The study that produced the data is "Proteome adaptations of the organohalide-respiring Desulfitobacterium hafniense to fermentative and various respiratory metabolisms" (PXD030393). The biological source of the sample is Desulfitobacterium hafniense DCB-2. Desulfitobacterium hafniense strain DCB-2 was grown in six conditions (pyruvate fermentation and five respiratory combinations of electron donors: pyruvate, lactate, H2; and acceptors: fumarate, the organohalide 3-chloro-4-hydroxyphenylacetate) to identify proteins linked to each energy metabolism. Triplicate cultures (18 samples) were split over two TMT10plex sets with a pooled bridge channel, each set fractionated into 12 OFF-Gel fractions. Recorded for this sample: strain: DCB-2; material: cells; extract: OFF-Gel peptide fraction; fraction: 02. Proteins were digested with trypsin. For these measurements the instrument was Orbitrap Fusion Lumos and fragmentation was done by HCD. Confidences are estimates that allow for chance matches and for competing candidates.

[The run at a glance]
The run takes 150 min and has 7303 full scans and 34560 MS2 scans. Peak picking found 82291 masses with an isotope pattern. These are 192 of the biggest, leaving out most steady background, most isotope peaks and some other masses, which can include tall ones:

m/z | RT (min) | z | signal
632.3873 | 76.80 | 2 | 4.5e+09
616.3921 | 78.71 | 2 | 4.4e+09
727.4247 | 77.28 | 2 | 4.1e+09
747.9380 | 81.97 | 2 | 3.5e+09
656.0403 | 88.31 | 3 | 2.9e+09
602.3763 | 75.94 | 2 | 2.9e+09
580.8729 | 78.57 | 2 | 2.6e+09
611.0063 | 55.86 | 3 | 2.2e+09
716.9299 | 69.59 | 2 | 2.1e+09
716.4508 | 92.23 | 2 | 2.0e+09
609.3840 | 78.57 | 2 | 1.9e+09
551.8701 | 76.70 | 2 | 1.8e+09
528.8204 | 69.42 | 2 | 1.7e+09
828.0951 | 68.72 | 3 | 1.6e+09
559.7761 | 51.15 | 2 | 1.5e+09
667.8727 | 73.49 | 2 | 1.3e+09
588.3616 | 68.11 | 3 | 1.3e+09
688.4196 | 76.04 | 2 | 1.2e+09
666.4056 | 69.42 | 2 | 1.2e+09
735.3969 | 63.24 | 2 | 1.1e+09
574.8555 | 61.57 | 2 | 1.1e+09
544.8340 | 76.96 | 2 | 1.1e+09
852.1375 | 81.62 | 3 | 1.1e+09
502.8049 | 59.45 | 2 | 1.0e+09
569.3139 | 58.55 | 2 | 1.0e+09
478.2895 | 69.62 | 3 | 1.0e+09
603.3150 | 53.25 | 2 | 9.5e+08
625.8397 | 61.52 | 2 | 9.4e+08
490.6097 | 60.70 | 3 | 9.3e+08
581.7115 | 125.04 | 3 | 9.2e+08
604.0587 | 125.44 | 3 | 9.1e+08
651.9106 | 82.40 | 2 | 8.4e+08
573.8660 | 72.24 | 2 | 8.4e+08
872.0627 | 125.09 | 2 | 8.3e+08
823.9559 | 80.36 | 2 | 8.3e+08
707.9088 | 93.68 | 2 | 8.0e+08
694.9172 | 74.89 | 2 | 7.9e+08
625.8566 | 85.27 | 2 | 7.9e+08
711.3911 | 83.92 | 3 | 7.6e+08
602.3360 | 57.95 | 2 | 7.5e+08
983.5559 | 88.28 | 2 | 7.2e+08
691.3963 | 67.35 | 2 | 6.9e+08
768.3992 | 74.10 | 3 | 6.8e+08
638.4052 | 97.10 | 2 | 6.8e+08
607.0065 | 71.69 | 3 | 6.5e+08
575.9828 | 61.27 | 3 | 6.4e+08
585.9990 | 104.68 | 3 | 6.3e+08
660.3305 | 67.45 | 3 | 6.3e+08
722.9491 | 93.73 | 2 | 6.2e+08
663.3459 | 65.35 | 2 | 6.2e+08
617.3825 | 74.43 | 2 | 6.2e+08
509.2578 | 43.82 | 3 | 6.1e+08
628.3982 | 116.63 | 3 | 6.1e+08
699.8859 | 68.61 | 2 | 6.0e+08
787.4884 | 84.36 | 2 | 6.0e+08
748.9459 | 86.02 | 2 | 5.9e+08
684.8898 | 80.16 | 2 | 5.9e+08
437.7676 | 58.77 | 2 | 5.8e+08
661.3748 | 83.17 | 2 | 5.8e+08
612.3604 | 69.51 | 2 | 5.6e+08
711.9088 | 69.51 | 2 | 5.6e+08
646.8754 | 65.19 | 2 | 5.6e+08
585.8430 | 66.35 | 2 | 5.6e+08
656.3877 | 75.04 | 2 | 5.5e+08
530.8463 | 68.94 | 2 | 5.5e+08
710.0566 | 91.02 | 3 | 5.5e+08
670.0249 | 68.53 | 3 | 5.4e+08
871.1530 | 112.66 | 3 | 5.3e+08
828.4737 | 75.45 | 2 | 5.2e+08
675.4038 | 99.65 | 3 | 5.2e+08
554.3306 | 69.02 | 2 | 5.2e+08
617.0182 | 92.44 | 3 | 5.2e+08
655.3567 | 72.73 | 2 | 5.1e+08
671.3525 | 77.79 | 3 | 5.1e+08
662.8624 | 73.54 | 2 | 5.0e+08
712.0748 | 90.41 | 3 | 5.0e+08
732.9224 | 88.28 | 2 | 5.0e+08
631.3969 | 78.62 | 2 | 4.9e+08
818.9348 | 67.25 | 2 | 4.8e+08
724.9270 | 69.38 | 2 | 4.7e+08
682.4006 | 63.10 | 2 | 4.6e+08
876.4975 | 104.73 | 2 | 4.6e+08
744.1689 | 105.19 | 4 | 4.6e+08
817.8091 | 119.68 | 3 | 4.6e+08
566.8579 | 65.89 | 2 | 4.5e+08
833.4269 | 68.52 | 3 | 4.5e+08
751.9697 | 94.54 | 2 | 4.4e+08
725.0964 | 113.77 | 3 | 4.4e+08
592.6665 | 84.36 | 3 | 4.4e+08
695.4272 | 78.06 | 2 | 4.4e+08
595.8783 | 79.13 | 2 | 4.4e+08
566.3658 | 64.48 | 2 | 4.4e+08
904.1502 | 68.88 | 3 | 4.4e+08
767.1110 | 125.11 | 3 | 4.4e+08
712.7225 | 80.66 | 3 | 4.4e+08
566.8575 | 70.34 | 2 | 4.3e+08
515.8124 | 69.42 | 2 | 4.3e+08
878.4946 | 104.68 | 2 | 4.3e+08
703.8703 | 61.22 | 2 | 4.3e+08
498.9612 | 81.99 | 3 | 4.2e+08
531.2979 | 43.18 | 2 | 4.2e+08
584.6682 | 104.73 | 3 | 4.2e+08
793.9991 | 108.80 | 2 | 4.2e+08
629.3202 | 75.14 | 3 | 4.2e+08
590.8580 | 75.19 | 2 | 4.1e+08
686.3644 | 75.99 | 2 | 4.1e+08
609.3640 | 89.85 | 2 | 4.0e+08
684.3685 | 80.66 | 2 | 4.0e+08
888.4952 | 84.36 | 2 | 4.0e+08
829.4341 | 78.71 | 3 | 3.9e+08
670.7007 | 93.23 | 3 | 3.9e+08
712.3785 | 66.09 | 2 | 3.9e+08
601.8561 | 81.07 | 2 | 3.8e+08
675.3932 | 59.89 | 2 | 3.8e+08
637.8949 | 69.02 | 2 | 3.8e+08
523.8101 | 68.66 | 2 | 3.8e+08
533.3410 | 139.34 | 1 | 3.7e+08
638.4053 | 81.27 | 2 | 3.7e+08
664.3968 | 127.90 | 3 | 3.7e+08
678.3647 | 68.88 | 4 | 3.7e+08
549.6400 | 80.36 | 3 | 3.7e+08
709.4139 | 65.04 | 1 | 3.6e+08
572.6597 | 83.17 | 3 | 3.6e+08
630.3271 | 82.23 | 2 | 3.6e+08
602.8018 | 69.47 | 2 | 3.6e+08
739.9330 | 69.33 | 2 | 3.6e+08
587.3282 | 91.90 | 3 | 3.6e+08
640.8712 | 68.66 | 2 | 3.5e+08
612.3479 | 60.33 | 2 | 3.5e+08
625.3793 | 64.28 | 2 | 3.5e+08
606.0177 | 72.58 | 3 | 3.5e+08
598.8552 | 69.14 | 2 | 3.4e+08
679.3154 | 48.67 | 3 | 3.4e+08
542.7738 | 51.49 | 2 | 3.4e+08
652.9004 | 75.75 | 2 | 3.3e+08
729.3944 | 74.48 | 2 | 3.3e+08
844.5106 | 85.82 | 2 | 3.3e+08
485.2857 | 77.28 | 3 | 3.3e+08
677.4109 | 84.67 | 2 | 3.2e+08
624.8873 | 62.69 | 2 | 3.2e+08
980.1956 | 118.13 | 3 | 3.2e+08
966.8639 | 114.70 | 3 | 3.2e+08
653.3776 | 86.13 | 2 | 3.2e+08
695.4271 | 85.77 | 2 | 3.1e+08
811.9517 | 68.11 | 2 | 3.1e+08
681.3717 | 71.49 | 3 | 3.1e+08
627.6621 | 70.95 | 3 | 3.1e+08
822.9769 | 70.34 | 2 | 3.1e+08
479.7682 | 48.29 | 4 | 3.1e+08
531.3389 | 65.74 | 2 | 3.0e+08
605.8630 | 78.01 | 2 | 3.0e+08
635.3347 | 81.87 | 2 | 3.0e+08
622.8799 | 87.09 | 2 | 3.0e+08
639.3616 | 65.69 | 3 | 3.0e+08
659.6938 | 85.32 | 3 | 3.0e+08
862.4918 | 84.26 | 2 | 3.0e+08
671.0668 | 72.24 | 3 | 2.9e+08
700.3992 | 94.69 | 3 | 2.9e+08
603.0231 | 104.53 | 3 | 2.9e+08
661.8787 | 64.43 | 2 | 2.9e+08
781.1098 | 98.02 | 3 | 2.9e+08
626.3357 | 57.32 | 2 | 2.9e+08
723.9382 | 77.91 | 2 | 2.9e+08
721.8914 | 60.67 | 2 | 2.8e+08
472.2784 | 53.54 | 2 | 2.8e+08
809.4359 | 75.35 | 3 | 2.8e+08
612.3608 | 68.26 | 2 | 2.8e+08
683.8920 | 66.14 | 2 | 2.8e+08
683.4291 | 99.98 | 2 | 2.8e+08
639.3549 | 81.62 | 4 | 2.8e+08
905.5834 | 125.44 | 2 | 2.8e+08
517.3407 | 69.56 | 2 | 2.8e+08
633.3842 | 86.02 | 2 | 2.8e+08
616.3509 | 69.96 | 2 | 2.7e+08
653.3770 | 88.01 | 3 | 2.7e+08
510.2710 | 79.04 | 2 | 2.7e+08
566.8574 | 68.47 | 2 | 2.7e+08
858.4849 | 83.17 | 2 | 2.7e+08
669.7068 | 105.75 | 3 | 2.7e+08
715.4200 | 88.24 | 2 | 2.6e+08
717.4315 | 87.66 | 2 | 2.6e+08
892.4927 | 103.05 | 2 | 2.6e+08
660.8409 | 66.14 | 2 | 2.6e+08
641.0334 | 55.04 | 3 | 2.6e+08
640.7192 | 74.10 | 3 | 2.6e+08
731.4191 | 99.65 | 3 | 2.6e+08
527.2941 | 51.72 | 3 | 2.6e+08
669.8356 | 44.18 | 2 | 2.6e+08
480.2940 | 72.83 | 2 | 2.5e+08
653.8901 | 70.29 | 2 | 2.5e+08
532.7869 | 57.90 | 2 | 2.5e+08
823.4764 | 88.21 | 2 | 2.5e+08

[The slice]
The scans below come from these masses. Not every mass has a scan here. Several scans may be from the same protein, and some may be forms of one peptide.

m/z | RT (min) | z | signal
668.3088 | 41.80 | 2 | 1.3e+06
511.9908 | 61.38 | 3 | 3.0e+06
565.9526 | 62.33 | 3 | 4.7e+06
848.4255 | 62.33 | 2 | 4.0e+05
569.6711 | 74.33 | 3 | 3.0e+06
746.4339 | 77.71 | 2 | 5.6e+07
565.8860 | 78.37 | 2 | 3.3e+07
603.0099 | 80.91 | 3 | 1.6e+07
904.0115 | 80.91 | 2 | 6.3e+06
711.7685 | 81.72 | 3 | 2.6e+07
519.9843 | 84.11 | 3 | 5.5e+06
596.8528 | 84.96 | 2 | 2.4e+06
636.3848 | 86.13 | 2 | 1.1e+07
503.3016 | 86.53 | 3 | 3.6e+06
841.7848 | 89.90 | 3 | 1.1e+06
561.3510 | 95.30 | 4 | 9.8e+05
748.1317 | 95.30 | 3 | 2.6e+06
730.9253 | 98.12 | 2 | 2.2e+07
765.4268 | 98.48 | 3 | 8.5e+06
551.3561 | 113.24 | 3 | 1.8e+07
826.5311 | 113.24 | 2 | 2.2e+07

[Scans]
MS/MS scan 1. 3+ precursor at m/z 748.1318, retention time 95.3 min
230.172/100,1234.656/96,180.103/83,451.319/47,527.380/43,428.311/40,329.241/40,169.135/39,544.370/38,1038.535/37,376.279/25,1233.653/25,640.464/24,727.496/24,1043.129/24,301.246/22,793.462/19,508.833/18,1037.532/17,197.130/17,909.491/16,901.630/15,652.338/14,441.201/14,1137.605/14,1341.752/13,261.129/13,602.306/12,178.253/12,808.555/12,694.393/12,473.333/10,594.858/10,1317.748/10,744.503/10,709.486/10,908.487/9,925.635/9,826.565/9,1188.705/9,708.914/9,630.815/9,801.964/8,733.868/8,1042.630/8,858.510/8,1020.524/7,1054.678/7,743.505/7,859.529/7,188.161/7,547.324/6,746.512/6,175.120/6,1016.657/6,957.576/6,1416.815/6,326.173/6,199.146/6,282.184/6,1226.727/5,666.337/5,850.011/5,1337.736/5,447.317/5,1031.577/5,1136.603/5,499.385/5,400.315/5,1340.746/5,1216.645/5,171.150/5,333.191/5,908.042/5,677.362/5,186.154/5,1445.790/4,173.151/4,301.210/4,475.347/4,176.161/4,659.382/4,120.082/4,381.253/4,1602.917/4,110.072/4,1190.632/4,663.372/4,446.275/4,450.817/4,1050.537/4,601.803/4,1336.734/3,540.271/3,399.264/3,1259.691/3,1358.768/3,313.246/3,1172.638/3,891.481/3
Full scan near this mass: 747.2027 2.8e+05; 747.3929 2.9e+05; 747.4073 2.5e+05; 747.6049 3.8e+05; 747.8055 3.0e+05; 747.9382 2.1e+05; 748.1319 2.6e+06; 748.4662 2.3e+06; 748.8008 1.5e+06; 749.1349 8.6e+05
Proposed sequence: [TMT6plex]-VVVLSVVEGDDK[TMT6plex]PAK[TMT6plex] 99%
Annotation:
y1 376.28
y2 447.32
y3 544.37
y4 901.63
y4^2+ 451.32
y5 1016.66
y5^2+ 508.83
y7 1188.71
y7^2+ 594.86
y8 1317.75
y8^2+ 659.38
y9 1416.82
y9^2+ 708.91
y11 1602.92
y11^2+ 801.96
y12^2+ 858.51
y13^2+ 908.04
y14^2+ 957.58
b1 329.24
b2 428.31
b3 527.38
b4 640.46
b5 727.50
b6 826.57
b7 925.64
b8 1054.68
b10 1226.73
b11 1341.75
b12^2+ 850.01
b5-H2O 709.49
b6-H2O 808.56
a1 301.25
a2 400.32
a3 499.39
int. VVLS 399.26
whole tag 230.17

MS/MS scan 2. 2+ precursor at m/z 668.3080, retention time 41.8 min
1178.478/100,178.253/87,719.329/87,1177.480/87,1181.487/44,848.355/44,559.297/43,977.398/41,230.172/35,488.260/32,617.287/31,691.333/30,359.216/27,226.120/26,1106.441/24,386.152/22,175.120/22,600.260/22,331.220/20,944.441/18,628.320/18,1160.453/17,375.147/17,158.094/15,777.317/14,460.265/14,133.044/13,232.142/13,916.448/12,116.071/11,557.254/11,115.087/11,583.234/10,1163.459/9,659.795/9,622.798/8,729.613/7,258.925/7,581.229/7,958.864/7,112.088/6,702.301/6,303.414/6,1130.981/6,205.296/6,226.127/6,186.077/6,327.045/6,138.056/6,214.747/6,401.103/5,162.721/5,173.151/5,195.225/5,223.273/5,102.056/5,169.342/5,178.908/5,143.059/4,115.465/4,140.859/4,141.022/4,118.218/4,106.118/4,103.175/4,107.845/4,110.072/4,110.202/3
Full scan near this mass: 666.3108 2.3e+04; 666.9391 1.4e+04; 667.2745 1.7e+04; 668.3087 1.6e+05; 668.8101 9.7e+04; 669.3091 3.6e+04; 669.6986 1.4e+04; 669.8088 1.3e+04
Proposed sequence: [TMT6plex]-EEAC[Carbamidomethyl]PQC[Carbamidomethyl]GR 99%
Annotation:
y1 175.12
y2 232.14
y5 617.29
y6 777.32
y7 848.36
y8 977.40
b1 359.22
b2 488.26
b3 559.30
b4 719.33
b6 944.44
y1-NH3 158.09
y3-NH3 375.15
y5-NH3 600.26
a1 331.22
a2 460.27
a4 691.33
a6 916.45
precursor-NH3^2+ 659.80
int. C[Carbamidomethyl]PQ 386.15
imm. E 102.06
imm. R-NH3 112.09
imm. C(cam) 133.04
whole tag 230.17

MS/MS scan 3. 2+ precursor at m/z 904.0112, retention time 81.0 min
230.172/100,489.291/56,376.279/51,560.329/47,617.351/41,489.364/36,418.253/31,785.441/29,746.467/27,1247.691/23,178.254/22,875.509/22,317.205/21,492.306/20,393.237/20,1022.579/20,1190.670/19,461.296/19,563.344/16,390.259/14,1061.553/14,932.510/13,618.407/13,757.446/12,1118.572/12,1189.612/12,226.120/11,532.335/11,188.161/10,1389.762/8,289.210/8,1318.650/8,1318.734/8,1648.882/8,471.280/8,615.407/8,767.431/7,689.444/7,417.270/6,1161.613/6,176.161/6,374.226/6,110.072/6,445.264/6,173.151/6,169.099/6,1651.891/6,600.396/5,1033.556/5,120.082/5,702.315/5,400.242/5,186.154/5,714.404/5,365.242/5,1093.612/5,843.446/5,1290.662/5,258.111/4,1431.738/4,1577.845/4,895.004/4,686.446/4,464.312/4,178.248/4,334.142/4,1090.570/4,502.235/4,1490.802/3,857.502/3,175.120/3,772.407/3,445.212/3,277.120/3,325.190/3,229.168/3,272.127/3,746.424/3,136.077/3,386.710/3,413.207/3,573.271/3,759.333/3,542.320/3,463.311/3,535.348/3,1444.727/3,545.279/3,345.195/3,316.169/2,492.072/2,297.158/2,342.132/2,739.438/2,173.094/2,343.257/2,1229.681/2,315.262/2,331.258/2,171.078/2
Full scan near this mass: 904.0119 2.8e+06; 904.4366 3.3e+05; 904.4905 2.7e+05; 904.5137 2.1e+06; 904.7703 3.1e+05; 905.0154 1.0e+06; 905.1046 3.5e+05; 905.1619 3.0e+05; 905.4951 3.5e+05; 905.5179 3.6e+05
Proposed sequence: [TMT6plex]-STAAGPAFEGAEIK[TMT6plex] 99%
Annotation:
y1 376.28
y2 489.36
y3 618.41
y4 689.44
y5 746.47
y6 875.51
y7 1022.58
y8 1093.61
y9 1190.67
y10 1247.69
y11 1318.73
y12 1389.76
b1 317.21
b2 418.25
b3 489.29
b4 560.33
b5 617.35
b6 714.40
b7 785.44
b8 932.51
b9 1061.55
b10 1118.57
b11 1189.61
b12 1318.65
b13 1431.74
y3-H2O 600.40
y6-H2O 857.50
y10-H2O 1229.68
b2-H2O 400.24
b3-H2O 471.28
b4-H2O 542.32
b7-H2O 767.43
a1 289.21
a2 390.26
a3 461.30
a4 532.34
a7 757.45
a9 1033.56
a11 1161.61
a12 1290.66
precursor-H2O^2+ 895.00
int. PA 169.10
int. TA 173.09
int. AGP 226.12
int. EGA 258.11
int. FE 277.12
int. AAGP 297.16
int. PAF 316.17
int. FEG 334.14
int. PAFE 445.21
int. PAFEG 502.24
int. PAFEGA 573.27
imm. F 120.08
whole tag 230.17

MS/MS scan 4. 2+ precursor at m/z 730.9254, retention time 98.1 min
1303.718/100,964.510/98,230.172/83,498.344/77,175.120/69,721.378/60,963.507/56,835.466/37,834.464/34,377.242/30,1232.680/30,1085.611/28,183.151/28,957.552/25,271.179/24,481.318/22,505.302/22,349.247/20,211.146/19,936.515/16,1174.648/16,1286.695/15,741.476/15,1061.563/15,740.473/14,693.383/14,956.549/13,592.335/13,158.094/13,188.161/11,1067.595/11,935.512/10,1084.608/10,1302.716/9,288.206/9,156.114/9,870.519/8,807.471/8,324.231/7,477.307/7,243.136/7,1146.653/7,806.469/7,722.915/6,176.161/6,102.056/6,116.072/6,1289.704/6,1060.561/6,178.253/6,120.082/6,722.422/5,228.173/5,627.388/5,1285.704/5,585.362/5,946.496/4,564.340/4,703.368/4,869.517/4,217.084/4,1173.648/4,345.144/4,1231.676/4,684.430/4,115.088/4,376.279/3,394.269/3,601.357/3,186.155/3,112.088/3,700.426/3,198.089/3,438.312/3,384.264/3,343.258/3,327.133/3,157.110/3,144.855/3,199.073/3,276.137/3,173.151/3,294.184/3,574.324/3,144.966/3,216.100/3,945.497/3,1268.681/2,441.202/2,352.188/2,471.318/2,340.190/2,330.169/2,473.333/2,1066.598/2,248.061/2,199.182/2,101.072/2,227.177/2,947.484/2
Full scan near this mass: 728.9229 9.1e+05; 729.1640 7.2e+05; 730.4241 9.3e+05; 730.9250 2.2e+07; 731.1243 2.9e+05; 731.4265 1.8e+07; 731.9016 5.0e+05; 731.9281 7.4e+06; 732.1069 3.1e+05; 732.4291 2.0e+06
Proposed sequence: [TMT6plex]-FQSELEPILR 99%
Annotation:
y1 175.12
y2 288.21
y4 498.34
y5 627.39
y6 740.47
y7 869.52
y8 956.55
y9 1084.61
b1 377.24
b2 505.30
b3 592.34
b4 721.38
b5 834.46
b6 963.51
b7 1060.56
b8 1173.65
y1-H2O 157.11
y1-NH3 158.09
y2-NH3 271.18
y3-NH3 384.26
y4-NH3 481.32
y9-H2O 1066.60
b3-H2O 574.32
b4-H2O 703.37
b6-H2O 945.50
a1 349.25
a2 477.31
a3 564.34
a4 693.38
a5 806.47
a6 935.51
int. PI-CO 183.15
int. QS-H2O 198.09
int. SE-H2O 199.07
int. IL-CO 199.18
int. PI 211.15
int. QS 216.10
int. SE 217.08
int. IL 227.18
int. EL 243.14
int. PIL 324.23
int. QSE-H2O 327.13
int. SEL 330.17
int. LEP 340.19
int. QSE 345.14
imm. Q 101.07
imm. E 102.06
imm. R-NH3 112.09
imm. F 120.08
whole tag 230.17

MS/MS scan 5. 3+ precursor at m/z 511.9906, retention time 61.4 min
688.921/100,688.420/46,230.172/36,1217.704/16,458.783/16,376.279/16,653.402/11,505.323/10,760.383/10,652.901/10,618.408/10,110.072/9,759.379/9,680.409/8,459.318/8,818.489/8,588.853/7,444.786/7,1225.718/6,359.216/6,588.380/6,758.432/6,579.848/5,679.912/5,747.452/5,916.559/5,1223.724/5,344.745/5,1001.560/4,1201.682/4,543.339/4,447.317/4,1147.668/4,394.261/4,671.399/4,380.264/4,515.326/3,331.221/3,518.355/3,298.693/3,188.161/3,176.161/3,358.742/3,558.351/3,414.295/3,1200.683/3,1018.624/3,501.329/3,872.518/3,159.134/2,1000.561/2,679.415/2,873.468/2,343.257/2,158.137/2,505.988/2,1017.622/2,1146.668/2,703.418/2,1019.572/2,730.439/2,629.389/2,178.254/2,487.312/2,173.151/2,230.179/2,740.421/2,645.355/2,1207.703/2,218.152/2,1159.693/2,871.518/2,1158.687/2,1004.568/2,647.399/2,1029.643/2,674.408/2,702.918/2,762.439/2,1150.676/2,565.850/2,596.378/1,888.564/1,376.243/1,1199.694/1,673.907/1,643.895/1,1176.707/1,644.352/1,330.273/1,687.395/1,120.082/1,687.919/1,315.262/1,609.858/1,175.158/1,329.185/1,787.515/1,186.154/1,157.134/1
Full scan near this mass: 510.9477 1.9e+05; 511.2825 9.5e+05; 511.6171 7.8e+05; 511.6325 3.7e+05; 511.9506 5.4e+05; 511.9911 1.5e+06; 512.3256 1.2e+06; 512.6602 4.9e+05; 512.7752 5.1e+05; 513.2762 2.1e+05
Proposed sequence: [TMT6plex]-EK[TMT6plex]AEIEK[TMT6plex] 99%
Annotation:
y1 376.28
y2 505.32
y3 618.41
y4 747.45
y5 818.49
y6^2+ 588.38
b1 359.22
b2^2+ 358.74
b3 787.52
b3^2+ 394.26
b4 916.56
b4^2+ 458.78
b5 1029.64
b5^2+ 515.33
b6 1158.69
b6^2+ 579.85
y2-H2O 487.31
a1 331.22
a4 888.56
precursor-H2O^3+ 505.99
int. K[TMT6plex]AE 558.35
whole tag 230.17
b6 isotope 1159.69
Further peaks fit a co-eluting peptide: [TMT6plex]-LAEQSQEAAK[TMT6plex] (3+), giving b2 414.30, y2 447.32, y3 518.36, b3 543.34, y4 647.40, b4 671.40, b5 758.43

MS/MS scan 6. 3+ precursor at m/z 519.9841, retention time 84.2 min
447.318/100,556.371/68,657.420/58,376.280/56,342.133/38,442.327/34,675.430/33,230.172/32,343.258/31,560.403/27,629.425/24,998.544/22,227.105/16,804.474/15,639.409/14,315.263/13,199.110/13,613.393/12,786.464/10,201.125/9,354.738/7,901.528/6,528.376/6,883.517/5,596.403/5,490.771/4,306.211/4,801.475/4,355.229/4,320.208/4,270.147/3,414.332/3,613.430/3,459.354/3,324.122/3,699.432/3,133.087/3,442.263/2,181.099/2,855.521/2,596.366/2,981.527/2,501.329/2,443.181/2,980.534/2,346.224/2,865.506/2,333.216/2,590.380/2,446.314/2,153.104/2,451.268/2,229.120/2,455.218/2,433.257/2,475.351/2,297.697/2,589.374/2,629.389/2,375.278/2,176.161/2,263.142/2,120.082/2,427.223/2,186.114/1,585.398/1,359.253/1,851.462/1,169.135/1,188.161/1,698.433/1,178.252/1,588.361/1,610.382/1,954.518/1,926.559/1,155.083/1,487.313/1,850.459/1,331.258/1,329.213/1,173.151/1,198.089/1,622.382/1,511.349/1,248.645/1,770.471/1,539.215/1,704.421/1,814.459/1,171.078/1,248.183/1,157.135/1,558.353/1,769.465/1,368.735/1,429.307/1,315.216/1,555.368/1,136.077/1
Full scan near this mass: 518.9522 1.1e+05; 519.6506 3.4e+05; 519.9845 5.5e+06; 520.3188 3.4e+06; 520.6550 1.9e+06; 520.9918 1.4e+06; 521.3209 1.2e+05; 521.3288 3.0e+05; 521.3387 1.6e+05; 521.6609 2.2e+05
Proposed sequence: [TMT6plex]-IVNTPEDLAK[TMT6plex] 99%
Annotation:
y1 376.28
y2 447.32
y3 560.40
y4 675.43
y5 804.47
y6 901.53
y6^2+ 451.27
b1 343.26
b2 442.33
b3 556.37
b4 657.42
b6 883.52
b7 998.54
y1-NH3 359.25
y2-H2O 429.31
y4-H2O^2+ 329.21
y5-H2O 786.46
y6-H2O^2+ 442.26
b4-H2O 639.41
b6-H2O 865.51
b7-H2O 980.53
b7-NH3 981.53
a1 315.26
a2 414.33
a3 528.38
a4 629.43
a6 855.52
int. TP-H2O 181.10
int. TP 199.11
int. DL-CO 201.13
int. PE 227.11
int. DL 229.12
int. PED-H2O 324.12
int. PED 342.13
int. TPED 443.18
int. PEDL 455.22
whole tag 230.17

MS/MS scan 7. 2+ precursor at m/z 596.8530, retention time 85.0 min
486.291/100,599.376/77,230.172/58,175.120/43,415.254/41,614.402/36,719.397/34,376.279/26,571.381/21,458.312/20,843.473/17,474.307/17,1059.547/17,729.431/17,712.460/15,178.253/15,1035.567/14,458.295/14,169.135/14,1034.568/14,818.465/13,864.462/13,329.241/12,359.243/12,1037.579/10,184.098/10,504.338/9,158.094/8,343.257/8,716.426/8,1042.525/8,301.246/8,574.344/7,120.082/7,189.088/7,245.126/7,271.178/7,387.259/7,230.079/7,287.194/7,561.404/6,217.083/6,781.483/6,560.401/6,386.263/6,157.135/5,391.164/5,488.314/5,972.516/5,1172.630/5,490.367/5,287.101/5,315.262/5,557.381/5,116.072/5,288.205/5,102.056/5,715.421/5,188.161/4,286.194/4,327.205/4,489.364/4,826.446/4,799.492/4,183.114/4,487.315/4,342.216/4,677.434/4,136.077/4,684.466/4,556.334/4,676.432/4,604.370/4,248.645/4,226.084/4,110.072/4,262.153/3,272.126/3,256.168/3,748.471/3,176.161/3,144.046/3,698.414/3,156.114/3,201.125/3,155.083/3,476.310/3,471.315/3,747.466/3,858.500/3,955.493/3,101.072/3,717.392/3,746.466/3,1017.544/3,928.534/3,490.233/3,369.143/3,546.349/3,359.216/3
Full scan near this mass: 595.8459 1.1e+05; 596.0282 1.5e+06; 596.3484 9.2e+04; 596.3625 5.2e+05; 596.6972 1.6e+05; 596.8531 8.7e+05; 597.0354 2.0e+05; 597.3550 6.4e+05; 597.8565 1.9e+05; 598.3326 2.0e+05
Proposed sequence: [TMT6plex]-VFGADVISR 99%
Annotation:
y1 175.12
y2 262.15
y4 474.31
y7 717.39
y8 864.46
b1 329.24
b2 476.31
b4 604.37
b5 719.40
b6 818.47
y1-NH3 158.09
y2-NH3 245.13
b2-H2O 458.30
a1 301.25
imm. F 120.08
whole tag 230.17

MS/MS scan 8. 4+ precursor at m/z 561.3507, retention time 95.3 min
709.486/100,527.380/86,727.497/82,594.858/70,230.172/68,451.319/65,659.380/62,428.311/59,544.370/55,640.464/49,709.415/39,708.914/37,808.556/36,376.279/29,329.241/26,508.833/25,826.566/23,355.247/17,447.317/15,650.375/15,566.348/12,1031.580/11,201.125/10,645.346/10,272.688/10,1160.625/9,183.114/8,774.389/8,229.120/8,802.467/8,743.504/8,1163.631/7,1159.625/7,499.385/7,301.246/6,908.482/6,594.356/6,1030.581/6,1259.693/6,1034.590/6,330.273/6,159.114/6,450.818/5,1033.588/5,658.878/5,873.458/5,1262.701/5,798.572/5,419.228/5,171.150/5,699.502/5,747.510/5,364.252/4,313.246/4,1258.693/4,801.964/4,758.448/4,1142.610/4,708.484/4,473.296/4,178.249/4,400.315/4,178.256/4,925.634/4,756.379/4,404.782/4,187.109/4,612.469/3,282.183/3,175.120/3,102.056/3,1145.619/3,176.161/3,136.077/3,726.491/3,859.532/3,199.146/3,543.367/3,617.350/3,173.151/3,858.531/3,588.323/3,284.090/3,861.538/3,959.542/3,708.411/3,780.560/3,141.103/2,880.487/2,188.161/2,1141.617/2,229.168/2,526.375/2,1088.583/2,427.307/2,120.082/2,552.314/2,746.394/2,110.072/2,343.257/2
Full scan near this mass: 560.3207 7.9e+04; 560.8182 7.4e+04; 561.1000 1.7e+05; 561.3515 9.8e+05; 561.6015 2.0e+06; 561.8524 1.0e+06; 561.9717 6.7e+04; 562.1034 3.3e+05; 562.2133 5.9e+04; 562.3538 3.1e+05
Same neutral mass as scan 1, at another charge and at about the same time. Shared peaks include scan 1's y2, y3, y4^2+, y5^2+, y7^2+, y8^2+, y9^2+ and y11^2+.
Proposed sequence: [TMT6plex]-VVVLSVVEGDDK[TMT6plex]PAK[TMT6plex] 99%
Annotation:
y1 376.28
y2 447.32
y3 544.37
y3^2+ 272.69
y4^2+ 451.32
y5^2+ 508.83
y6^2+ 566.35
y7^2+ 594.86
y8^2+ 659.38
y9^2+ 708.91
y10^2+ 758.45
y11^2+ 801.96
b1 329.24
b2 428.31
b3 527.38
b4 640.46
b5 727.50
b6 826.57
b7 925.63
y8-H2O^2+ 650.38
b5-H2O 709.49
b6-H2O 808.56
a1 301.25
a2 400.32
a3 499.39
a4 612.47
a5 699.50
a6 798.57
int. SV-CO 159.11
int. VV-CO 171.15
int. LS-H2O 183.11
int. SV 187.11
int. VV 199.15
int. LS 201.13
int. VE 229.12
int. DK[TMT6plex] 473.30
int. DDK[TMT6plex] 588.32
int. GDDK[TMT6plex] 645.35
imm. E 102.06
whole tag 230.17
y9^2+ isotope 709.42
y11^2+ isotope 802.47

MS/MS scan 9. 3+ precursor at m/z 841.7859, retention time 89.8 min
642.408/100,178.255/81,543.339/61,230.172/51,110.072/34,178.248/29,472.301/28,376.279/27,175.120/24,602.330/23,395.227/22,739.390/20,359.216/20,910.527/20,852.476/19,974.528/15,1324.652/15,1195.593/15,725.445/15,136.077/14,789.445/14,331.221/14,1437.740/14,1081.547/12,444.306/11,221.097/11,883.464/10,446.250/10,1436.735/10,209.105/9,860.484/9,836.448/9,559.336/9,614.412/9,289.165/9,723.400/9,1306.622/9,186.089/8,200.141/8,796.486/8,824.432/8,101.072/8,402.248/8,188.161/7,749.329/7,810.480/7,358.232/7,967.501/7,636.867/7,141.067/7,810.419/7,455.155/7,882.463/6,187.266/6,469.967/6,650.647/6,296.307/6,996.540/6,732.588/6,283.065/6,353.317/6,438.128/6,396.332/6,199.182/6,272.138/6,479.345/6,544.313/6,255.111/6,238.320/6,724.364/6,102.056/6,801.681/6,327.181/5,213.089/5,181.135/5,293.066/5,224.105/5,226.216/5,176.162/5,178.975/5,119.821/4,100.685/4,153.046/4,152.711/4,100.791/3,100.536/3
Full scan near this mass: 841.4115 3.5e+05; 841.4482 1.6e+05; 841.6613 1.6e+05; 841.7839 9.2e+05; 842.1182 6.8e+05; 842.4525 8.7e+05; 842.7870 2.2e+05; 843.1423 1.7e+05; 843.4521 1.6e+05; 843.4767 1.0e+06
Proposed sequence: [TMT6plex]-EIAVM[Oxidation]ANLLQNNDIHAEINR 99%
Annotation:
y1 175.12
y2 289.17
y3 402.25
y5 602.33
y6 739.39
y7 852.48
y8 967.50
y9 1081.55
y10 1195.59
y12 1436.74
b1 359.22
b2 472.30
b3 543.34
b4 642.41
b5 789.45
b6 860.48
b7 974.53
y2-NH3 272.14
y11-NH3 1306.62
b5-CH4SO 725.45
b6-CH4SO 796.49
b7-CH4SO 910.53
a1 331.22
a2 444.31
a4 614.41
int. AN 186.09
int. HA 209.11
imm. Q 101.07
imm. E 102.06
imm. H 110.07
whole tag 230.17
y12 isotope 1437.74

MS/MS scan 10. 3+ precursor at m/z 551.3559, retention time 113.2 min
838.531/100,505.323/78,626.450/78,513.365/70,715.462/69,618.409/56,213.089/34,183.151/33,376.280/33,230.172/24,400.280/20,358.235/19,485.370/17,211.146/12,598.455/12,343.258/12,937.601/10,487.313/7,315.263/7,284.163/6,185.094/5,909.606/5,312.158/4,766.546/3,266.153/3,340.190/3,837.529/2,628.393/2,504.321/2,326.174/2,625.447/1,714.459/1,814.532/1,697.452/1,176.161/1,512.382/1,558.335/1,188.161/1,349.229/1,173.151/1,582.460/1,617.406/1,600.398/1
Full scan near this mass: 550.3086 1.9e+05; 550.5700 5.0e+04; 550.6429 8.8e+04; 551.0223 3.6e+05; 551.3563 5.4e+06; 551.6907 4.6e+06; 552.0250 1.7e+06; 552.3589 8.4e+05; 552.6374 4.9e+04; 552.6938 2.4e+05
Proposed sequence: [TMT6plex]-IGLLPDVPLEK[TMT6plex] 99%
Annotation:
y1 376.28
y2 505.32
y3 618.41
y4 715.46
y4^2+ 358.24
y5 814.53
b1 343.26
b2 400.28
b3 513.37
b4 626.45
b6 838.53
b7 937.60
y2-H2O 487.31
y3-H2O 600.40
y4-H2O 697.45
y4-H2O^2+ 349.23
a1 315.26
a3 485.37
a4 598.46
a7 909.61
int. LP-CO 183.15
int. PD-CO 185.09
int. LP 211.15
int. PD 213.09
int. PDV 312.16
int. LPD 326.17
int. PLE 340.19
whole tag 230.17

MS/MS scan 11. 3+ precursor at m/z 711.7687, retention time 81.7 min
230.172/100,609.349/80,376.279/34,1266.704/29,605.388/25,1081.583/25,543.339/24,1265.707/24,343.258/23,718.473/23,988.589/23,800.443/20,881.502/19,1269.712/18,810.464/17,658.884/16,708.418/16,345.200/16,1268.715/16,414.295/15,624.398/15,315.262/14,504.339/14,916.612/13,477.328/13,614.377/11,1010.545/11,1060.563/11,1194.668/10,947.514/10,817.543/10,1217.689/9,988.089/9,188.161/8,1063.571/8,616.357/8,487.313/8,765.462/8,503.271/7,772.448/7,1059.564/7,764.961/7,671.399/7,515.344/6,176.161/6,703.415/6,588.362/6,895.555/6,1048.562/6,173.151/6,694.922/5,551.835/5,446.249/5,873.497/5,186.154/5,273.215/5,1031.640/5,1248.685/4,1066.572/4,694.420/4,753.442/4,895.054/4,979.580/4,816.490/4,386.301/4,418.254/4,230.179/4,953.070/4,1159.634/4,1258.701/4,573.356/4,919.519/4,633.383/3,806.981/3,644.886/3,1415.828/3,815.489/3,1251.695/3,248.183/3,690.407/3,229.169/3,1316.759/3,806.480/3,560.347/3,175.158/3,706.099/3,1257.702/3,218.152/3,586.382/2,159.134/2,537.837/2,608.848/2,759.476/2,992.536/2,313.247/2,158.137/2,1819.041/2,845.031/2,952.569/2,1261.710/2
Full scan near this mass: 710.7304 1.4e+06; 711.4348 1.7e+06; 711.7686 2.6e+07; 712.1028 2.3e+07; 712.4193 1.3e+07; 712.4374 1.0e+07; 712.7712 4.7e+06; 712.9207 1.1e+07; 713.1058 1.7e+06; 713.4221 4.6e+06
Proposed sequence: [TMT6plex]-DTGLK[TMT6plex]EDVVLTQK[TMT6plex] 99%
Annotation:
y1 376.28
y2 504.34
y3 605.39
y4 718.47
y5 817.54
y6 916.61
y7 1031.64
y9^2+ 759.48
y12^2+ 895.05
b1 345.20
b2 446.25
b3 503.27
b4 616.36
b5^2+ 487.31
b6^2+ 551.84
b7 1217.69
b7^2+ 609.35
b8 1316.76
b8^2+ 658.88
b9 1415.83
b9^2+ 708.42
b10^2+ 764.96
b11^2+ 815.49
y3-NH3 588.36
b11-H2O^2+ 806.48
a2 418.25
precursor-NH3^3+ 706.10
whole tag 230.17
b10^2+ isotope 765.46
b11-H2O^2+ isotope 806.98
y12^2+ isotope 895.56
Further peaks fit a co-eluting peptide: [TMT6plex]-LAEAGEFTK[TMT6plex] (2+), giving b2 414.30, y2 477.33, b3 543.34, b4 614.38, y3 624.40, b5 671.40, y4 753.44, b6 800.44, y5 810.46, y6 881.50, b7 947.51, y7 1010.55, b8 1048.56, y8 1081.58

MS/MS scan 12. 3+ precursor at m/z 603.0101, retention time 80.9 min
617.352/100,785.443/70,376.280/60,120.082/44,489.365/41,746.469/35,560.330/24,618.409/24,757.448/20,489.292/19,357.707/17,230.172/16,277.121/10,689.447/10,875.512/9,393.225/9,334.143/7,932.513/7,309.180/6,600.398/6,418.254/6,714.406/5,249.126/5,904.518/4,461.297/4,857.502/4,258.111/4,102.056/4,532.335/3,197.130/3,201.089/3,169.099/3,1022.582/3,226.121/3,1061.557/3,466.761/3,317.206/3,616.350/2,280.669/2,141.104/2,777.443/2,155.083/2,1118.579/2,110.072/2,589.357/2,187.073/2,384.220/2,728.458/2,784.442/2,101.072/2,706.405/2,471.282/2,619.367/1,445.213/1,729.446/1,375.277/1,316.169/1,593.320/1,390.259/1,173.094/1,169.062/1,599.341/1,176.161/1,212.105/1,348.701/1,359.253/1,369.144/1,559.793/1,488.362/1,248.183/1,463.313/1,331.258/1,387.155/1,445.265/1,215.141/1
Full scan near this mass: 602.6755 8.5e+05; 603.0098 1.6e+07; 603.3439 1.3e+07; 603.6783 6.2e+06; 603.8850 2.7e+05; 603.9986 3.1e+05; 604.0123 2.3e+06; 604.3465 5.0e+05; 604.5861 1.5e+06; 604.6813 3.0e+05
The same neutral mass as scan 3, at another charge and at about the same time. Recurring here: that scan's b10, y1, y2, y3, y4, y5, y6 and y7.
Proposed sequence: [TMT6plex]-STAAGPAFEGAEIK[TMT6plex] 99%
Annotation:
y1 376.28
y2 489.37
y3 618.41
y4 689.45
y5 746.47
y6 875.51
y7 1022.58
b1 317.21
b2 418.25
b3 489.29
b4 560.33
b5 617.35
b6 714.41
b7 785.44
b8 932.51
b9 1061.56
b10 1118.58
y1-NH3 359.25
y3-H2O 600.40
y5-H2O 728.46
y5-NH3 729.45
y6-H2O 857.50
b3-H2O 471.28
b5-H2O 599.34
a2 390.26
a3 461.30
a4 532.34
a5 589.36
a7 757.45
a8 904.52
int. PA-CO 141.10
int. GP 155.08
int. EG-H2O 169.06
int. PA 169.10
int. TA 173.09
int. EG 187.07
int. AE 201.09
int. AGP 226.12
int. FE-CO 249.13
int. EGA 258.11
int. FE 277.12
int. PAF 316.17
int. FEG 334.14
int. EGAE 387.16
int. PAFE 445.21
imm. E 102.06
imm. F 120.08
whole tag 230.17

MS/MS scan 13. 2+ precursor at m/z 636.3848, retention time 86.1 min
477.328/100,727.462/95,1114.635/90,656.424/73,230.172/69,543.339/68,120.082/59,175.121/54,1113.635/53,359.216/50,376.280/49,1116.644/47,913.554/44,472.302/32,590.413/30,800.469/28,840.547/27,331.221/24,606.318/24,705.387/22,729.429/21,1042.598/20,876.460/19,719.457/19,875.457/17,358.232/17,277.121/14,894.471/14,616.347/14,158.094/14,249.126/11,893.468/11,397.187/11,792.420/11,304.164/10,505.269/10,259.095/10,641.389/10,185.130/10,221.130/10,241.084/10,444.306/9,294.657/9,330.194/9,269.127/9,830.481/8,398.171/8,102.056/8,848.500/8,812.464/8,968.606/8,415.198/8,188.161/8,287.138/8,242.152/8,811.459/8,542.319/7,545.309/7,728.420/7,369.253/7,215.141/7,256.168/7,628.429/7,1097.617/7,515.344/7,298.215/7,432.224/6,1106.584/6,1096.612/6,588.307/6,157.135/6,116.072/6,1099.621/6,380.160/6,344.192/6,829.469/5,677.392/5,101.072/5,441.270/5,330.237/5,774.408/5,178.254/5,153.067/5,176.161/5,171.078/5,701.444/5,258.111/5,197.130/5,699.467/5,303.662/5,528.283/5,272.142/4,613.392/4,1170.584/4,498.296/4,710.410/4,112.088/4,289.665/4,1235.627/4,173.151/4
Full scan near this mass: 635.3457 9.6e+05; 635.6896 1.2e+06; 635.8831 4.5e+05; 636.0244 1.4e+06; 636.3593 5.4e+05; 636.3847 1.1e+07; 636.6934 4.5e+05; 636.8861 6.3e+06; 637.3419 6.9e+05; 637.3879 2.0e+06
Proposed sequence: [TMT6plex]-ELALALQER 99%
Annotation:
y1 175.12
y2 304.16
y3 432.22
y4 545.31
y5 616.35
y6 729.43
y7 800.47
y8 913.55
b1 359.22
b2 472.30
b3 543.34
b4 656.42
b5 727.46
b6 840.55
b7 968.61
y1-NH3 158.09
y2-NH3 287.14
y3-NH3 415.20
y4-NH3 528.28
a1 331.22
a2 444.31
a3 515.34
a4 628.43
a5 699.47
int. ALA 256.17
int. LAL 298.22
int. LALA 369.25
imm. Q 101.07
imm. E 102.06
imm. R-NH3 112.09
whole tag 230.17

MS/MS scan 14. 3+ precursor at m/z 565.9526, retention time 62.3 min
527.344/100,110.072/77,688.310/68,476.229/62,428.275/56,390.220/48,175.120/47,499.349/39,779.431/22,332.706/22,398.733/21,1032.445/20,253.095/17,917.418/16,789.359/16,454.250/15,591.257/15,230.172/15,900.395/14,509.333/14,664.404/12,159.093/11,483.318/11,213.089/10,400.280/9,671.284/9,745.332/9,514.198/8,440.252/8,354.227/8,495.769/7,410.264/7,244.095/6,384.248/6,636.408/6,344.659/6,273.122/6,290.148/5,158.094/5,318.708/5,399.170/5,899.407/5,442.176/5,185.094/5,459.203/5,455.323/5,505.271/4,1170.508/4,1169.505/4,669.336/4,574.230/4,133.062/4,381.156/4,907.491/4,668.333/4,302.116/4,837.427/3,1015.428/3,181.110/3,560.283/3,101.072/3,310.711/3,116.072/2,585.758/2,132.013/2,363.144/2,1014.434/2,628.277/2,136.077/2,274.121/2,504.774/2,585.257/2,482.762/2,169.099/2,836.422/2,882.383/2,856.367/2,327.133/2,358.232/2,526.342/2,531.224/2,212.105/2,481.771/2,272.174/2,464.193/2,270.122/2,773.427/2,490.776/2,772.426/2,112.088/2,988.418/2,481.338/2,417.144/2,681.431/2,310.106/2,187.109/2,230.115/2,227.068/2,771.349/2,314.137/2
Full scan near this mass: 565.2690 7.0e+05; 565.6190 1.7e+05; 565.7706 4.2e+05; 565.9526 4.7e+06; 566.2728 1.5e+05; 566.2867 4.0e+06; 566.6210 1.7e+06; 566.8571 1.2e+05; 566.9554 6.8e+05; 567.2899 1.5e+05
Proposed sequence: [TMT6plex]-PTVHDQTPDWDR 99%
Annotation:
y1 175.12
y2 290.15
y3 476.23
y4 591.26
y5 688.31
y5^2+ 344.66
y6 789.36
y7 917.42
y8 1032.45
y9 1169.51
y9^2+ 585.26
b2 428.28
b3 527.34
b4 664.40
b4^2+ 332.71
b5 779.43
b5^2+ 390.22
b6 907.49
b6^2+ 454.25
b7^2+ 504.77
y1-NH3 158.09
y2-NH3 273.12
y3-NH3 459.20
y4-NH3 574.23
y5-NH3 671.28
y6-H2O 771.35
y7-H2O 899.41
y7-NH3 900.40
y8-H2O 1014.43
y8-NH3 1015.43
b2-H2O 410.26
b3-H2O 509.33
b7-H2O^2+ 495.77
a2 400.28
a3 499.35
a4 636.41
precursor-NH3^3+ 560.28
int. PD-CO 185.09
int. QT-H2O 212.11
int. PD 213.09
int. QT 230.12
int. DQ 244.10
int. HD 253.10
int. DW-CO 274.12
int. DW 302.12
int. TPD 314.14
int. HDQ 381.16
int. PDW 399.17
int. DWD 417.14
int. PDWD 514.20
imm. Q 101.07
imm. H 110.07
imm. R-NH3 112.09
imm. W 159.09
whole tag 230.17
y9^2+ isotope 585.76
y9 isotope 1170.51

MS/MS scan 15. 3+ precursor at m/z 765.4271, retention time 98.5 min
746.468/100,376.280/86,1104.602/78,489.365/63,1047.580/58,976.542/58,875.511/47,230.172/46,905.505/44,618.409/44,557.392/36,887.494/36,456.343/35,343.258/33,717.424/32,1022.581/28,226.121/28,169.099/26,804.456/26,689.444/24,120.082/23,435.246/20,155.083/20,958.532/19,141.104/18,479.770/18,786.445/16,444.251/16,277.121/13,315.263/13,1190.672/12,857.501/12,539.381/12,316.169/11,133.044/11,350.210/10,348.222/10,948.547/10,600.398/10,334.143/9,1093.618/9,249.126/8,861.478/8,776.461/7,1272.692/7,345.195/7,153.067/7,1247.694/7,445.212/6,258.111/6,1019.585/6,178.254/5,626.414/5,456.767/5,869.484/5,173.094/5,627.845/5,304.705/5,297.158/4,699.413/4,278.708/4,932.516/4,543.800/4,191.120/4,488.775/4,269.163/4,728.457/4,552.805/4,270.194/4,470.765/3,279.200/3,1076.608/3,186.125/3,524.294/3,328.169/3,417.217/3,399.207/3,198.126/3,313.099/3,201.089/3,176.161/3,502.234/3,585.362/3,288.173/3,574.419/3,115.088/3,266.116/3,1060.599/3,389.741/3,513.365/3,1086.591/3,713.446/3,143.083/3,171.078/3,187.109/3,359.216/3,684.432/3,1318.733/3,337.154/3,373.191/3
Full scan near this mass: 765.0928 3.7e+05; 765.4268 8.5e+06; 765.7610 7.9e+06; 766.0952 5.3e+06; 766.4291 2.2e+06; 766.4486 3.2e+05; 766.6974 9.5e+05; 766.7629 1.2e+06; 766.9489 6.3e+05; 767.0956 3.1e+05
Compared with scan 12, the neutral mass is about 487.25 Da heavier. Recurring here: that scan's y1, y2, y3, y4, y5, y6 and y7. Moved by the same mass: scan 12's b1 to 804.46 (b5 here), b2 to 905.51 (b6 here), b3 to 976.54 (b7 here), b4 to 1047.58 (b8 here), b5 to 1104.60 (b9 here).
Proposed sequence: [TMT6plex]-ILTC[Carbamidomethyl]STAAGPAFEGAEIK[TMT6plex] 99%
Annotation:
y1 376.28
y2 489.37
y3 618.41
y4 689.44
y5 746.47
y6 875.51
y7 1022.58
y8 1093.62
y9 1190.67
y10 1247.69
y11 1318.73
b1 343.26
b2 456.34
b3 557.39
b4 717.42
b5 804.46
b6 905.51
b7 976.54
b8 1047.58
b9 1104.60
b11 1272.69
y3-H2O 600.40
y5-H2O 728.46
y6-H2O 857.50
b3-H2O 539.38
b4-H2O 699.41
b5-H2O 786.45
b6-H2O 887.49
b7-H2O 958.53
b9-H2O 1086.59
a1 315.26
a5 776.46
a7 948.55
a8 1019.59
a9 1076.61
int. AA-CO 115.09
int. PA-CO 141.10
int. AA 143.08
int. GP 155.08
int. PA 169.10
int. TA 173.09
int. AE 201.09
int. AGP 226.12
int. FE-CO 249.13
int. EGA 258.11
int. FE 277.12
int. AAGP 297.16
int. PAF 316.17
int. FEG 334.14
int. GPAF 373.19
int. PAFE 445.21
int. PAFEG 502.23
imm. F 120.08
imm. C(cam) 133.04
whole tag 230.17

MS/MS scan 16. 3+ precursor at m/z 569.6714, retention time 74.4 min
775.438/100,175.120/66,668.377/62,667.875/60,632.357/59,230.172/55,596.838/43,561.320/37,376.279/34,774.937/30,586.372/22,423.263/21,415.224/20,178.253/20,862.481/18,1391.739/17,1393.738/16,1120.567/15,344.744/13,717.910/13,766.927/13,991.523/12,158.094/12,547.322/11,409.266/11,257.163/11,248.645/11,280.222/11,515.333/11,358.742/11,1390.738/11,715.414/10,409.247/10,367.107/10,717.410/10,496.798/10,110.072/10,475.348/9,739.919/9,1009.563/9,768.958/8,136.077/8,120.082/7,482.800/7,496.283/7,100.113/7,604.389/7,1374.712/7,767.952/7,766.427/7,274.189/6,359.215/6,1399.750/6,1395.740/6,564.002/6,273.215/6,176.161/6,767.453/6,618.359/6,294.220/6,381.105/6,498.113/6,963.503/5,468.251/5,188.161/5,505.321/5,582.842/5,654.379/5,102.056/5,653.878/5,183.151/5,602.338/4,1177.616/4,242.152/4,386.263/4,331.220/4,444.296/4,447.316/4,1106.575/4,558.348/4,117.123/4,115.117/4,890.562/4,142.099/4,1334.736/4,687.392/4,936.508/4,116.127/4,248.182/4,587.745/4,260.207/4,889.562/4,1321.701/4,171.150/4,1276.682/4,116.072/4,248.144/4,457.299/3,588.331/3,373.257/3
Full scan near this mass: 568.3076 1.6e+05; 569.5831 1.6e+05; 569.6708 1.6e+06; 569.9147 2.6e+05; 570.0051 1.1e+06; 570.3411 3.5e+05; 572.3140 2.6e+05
Proposed sequence: [TMT6plex]-K[TMT6plex]EEFEAAAVVR 99%
Annotation:
y1 175.12
y2 274.19
y3 373.26
y4 444.30
y5 515.33
y6 586.37
y7 715.41
y8 862.48
y9 991.52
y10 1120.57
b1^2+ 294.22
b2^2+ 358.74
b3^2+ 423.26
b4^2+ 496.80
b5^2+ 561.32
b6^2+ 596.84
b7^2+ 632.36
b8 1334.74
b8^2+ 667.88
b9^2+ 717.41
y1-NH3 158.09
y2-NH3 257.16
int. AAV 242.15
imm. E 102.06
imm. F 120.08
whole tag 230.17
b8^2+ isotope 668.38
b9^2+ isotope 717.91

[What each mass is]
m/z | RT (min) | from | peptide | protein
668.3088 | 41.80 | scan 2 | [TMT6plex]-EEAC[Carbamidomethyl]PQC[Carbamidomethyl]GR | UvrB/UvrC protein (B8G1T1)
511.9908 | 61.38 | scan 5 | [TMT6plex]-EK[TMT6plex]AEIEK[TMT6plex] | UvrB/UvrC protein (B8G1T1)
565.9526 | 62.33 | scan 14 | [TMT6plex]-PTVHDQTPDWDR | Ferredoxin (B8G2H8)
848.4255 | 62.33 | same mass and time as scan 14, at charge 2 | [TMT6plex]-PTVHDQTPDWDR | Ferredoxin (B8G2H8)
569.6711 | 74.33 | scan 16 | [TMT6plex]-K[TMT6plex]EEFEAAAVVR | UvrB/UvrC protein (B8G1T1)
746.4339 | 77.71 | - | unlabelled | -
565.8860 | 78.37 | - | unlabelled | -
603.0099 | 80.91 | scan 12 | [TMT6plex]-STAAGPAFEGAEIK[TMT6plex] | Ferredoxin (B8G2H8)
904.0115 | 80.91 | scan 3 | [TMT6plex]-STAAGPAFEGAEIK[TMT6plex] | Ferredoxin (B8G2H8)
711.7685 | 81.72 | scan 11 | [TMT6plex]-DTGLK[TMT6plex]EDVVLTQK[TMT6plex] | Ferredoxin (B8G2H8)
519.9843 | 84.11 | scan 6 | [TMT6plex]-IVNTPEDLAK[TMT6plex] | Ferredoxin (B8G2H8)
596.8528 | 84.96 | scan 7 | [TMT6plex]-VFGADVISR | Ferredoxin (B8G2H8)
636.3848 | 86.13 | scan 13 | [TMT6plex]-ELALALQER | Precorrin-6x reductase (B8G239)
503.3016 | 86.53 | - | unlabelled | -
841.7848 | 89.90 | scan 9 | [TMT6plex]-EIAVM[Oxidation]ANLLQNNDIHAEINR | Hydrogenase accessory protein HypB (B8G0K0)
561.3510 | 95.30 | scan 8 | [TMT6plex]-VVVLSVVEGDDK[TMT6plex]PAK[TMT6plex] | Hydrogenase accessory protein HypB (B8G0K0)
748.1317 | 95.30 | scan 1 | [TMT6plex]-VVVLSVVEGDDK[TMT6plex]PAK[TMT6plex] | Hydrogenase accessory protein HypB (B8G0K0)
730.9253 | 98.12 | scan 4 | [TMT6plex]-FQSELEPILR | UvrB/UvrC protein (B8G1T1)
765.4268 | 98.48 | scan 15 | [TMT6plex]-ILTC[Carbamidomethyl]STAAGPAFEGAEIK[TMT6plex] | Ferredoxin (B8G2H8)
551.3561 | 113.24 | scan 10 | [TMT6plex]-IGLLPDVPLEK[TMT6plex] | Ferredoxin (B8G2H8)
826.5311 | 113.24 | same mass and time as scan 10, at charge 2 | [TMT6plex]-IGLLPDVPLEK[TMT6plex] | Ferredoxin (B8G2H8)

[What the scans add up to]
- Scans 1, 8 and 9: 2 peptides of Hydrogenase accessory protein HypB (Dhaf_4943, B8G0K0). These scans cover residues 6-25 and 139-153 of its 225 residues.
- Scans 2, 4, 5 and 16: 4 peptides of UvrB/UvrC protein (Dhaf_0387, B8G1T1). These scans cover residues 67-75, 95-104, 126-132 and 143-153 of its 165 residues.
- Scans 3, 6, 7, 10, 11, 12, 14 and 15: 7 peptides of Ferredoxin (Dhaf_3310, B8G2H8). These scans cover residues 124-135, 223-231, 373-390, 446-455, 480-492 and 543-553 of its 608 residues.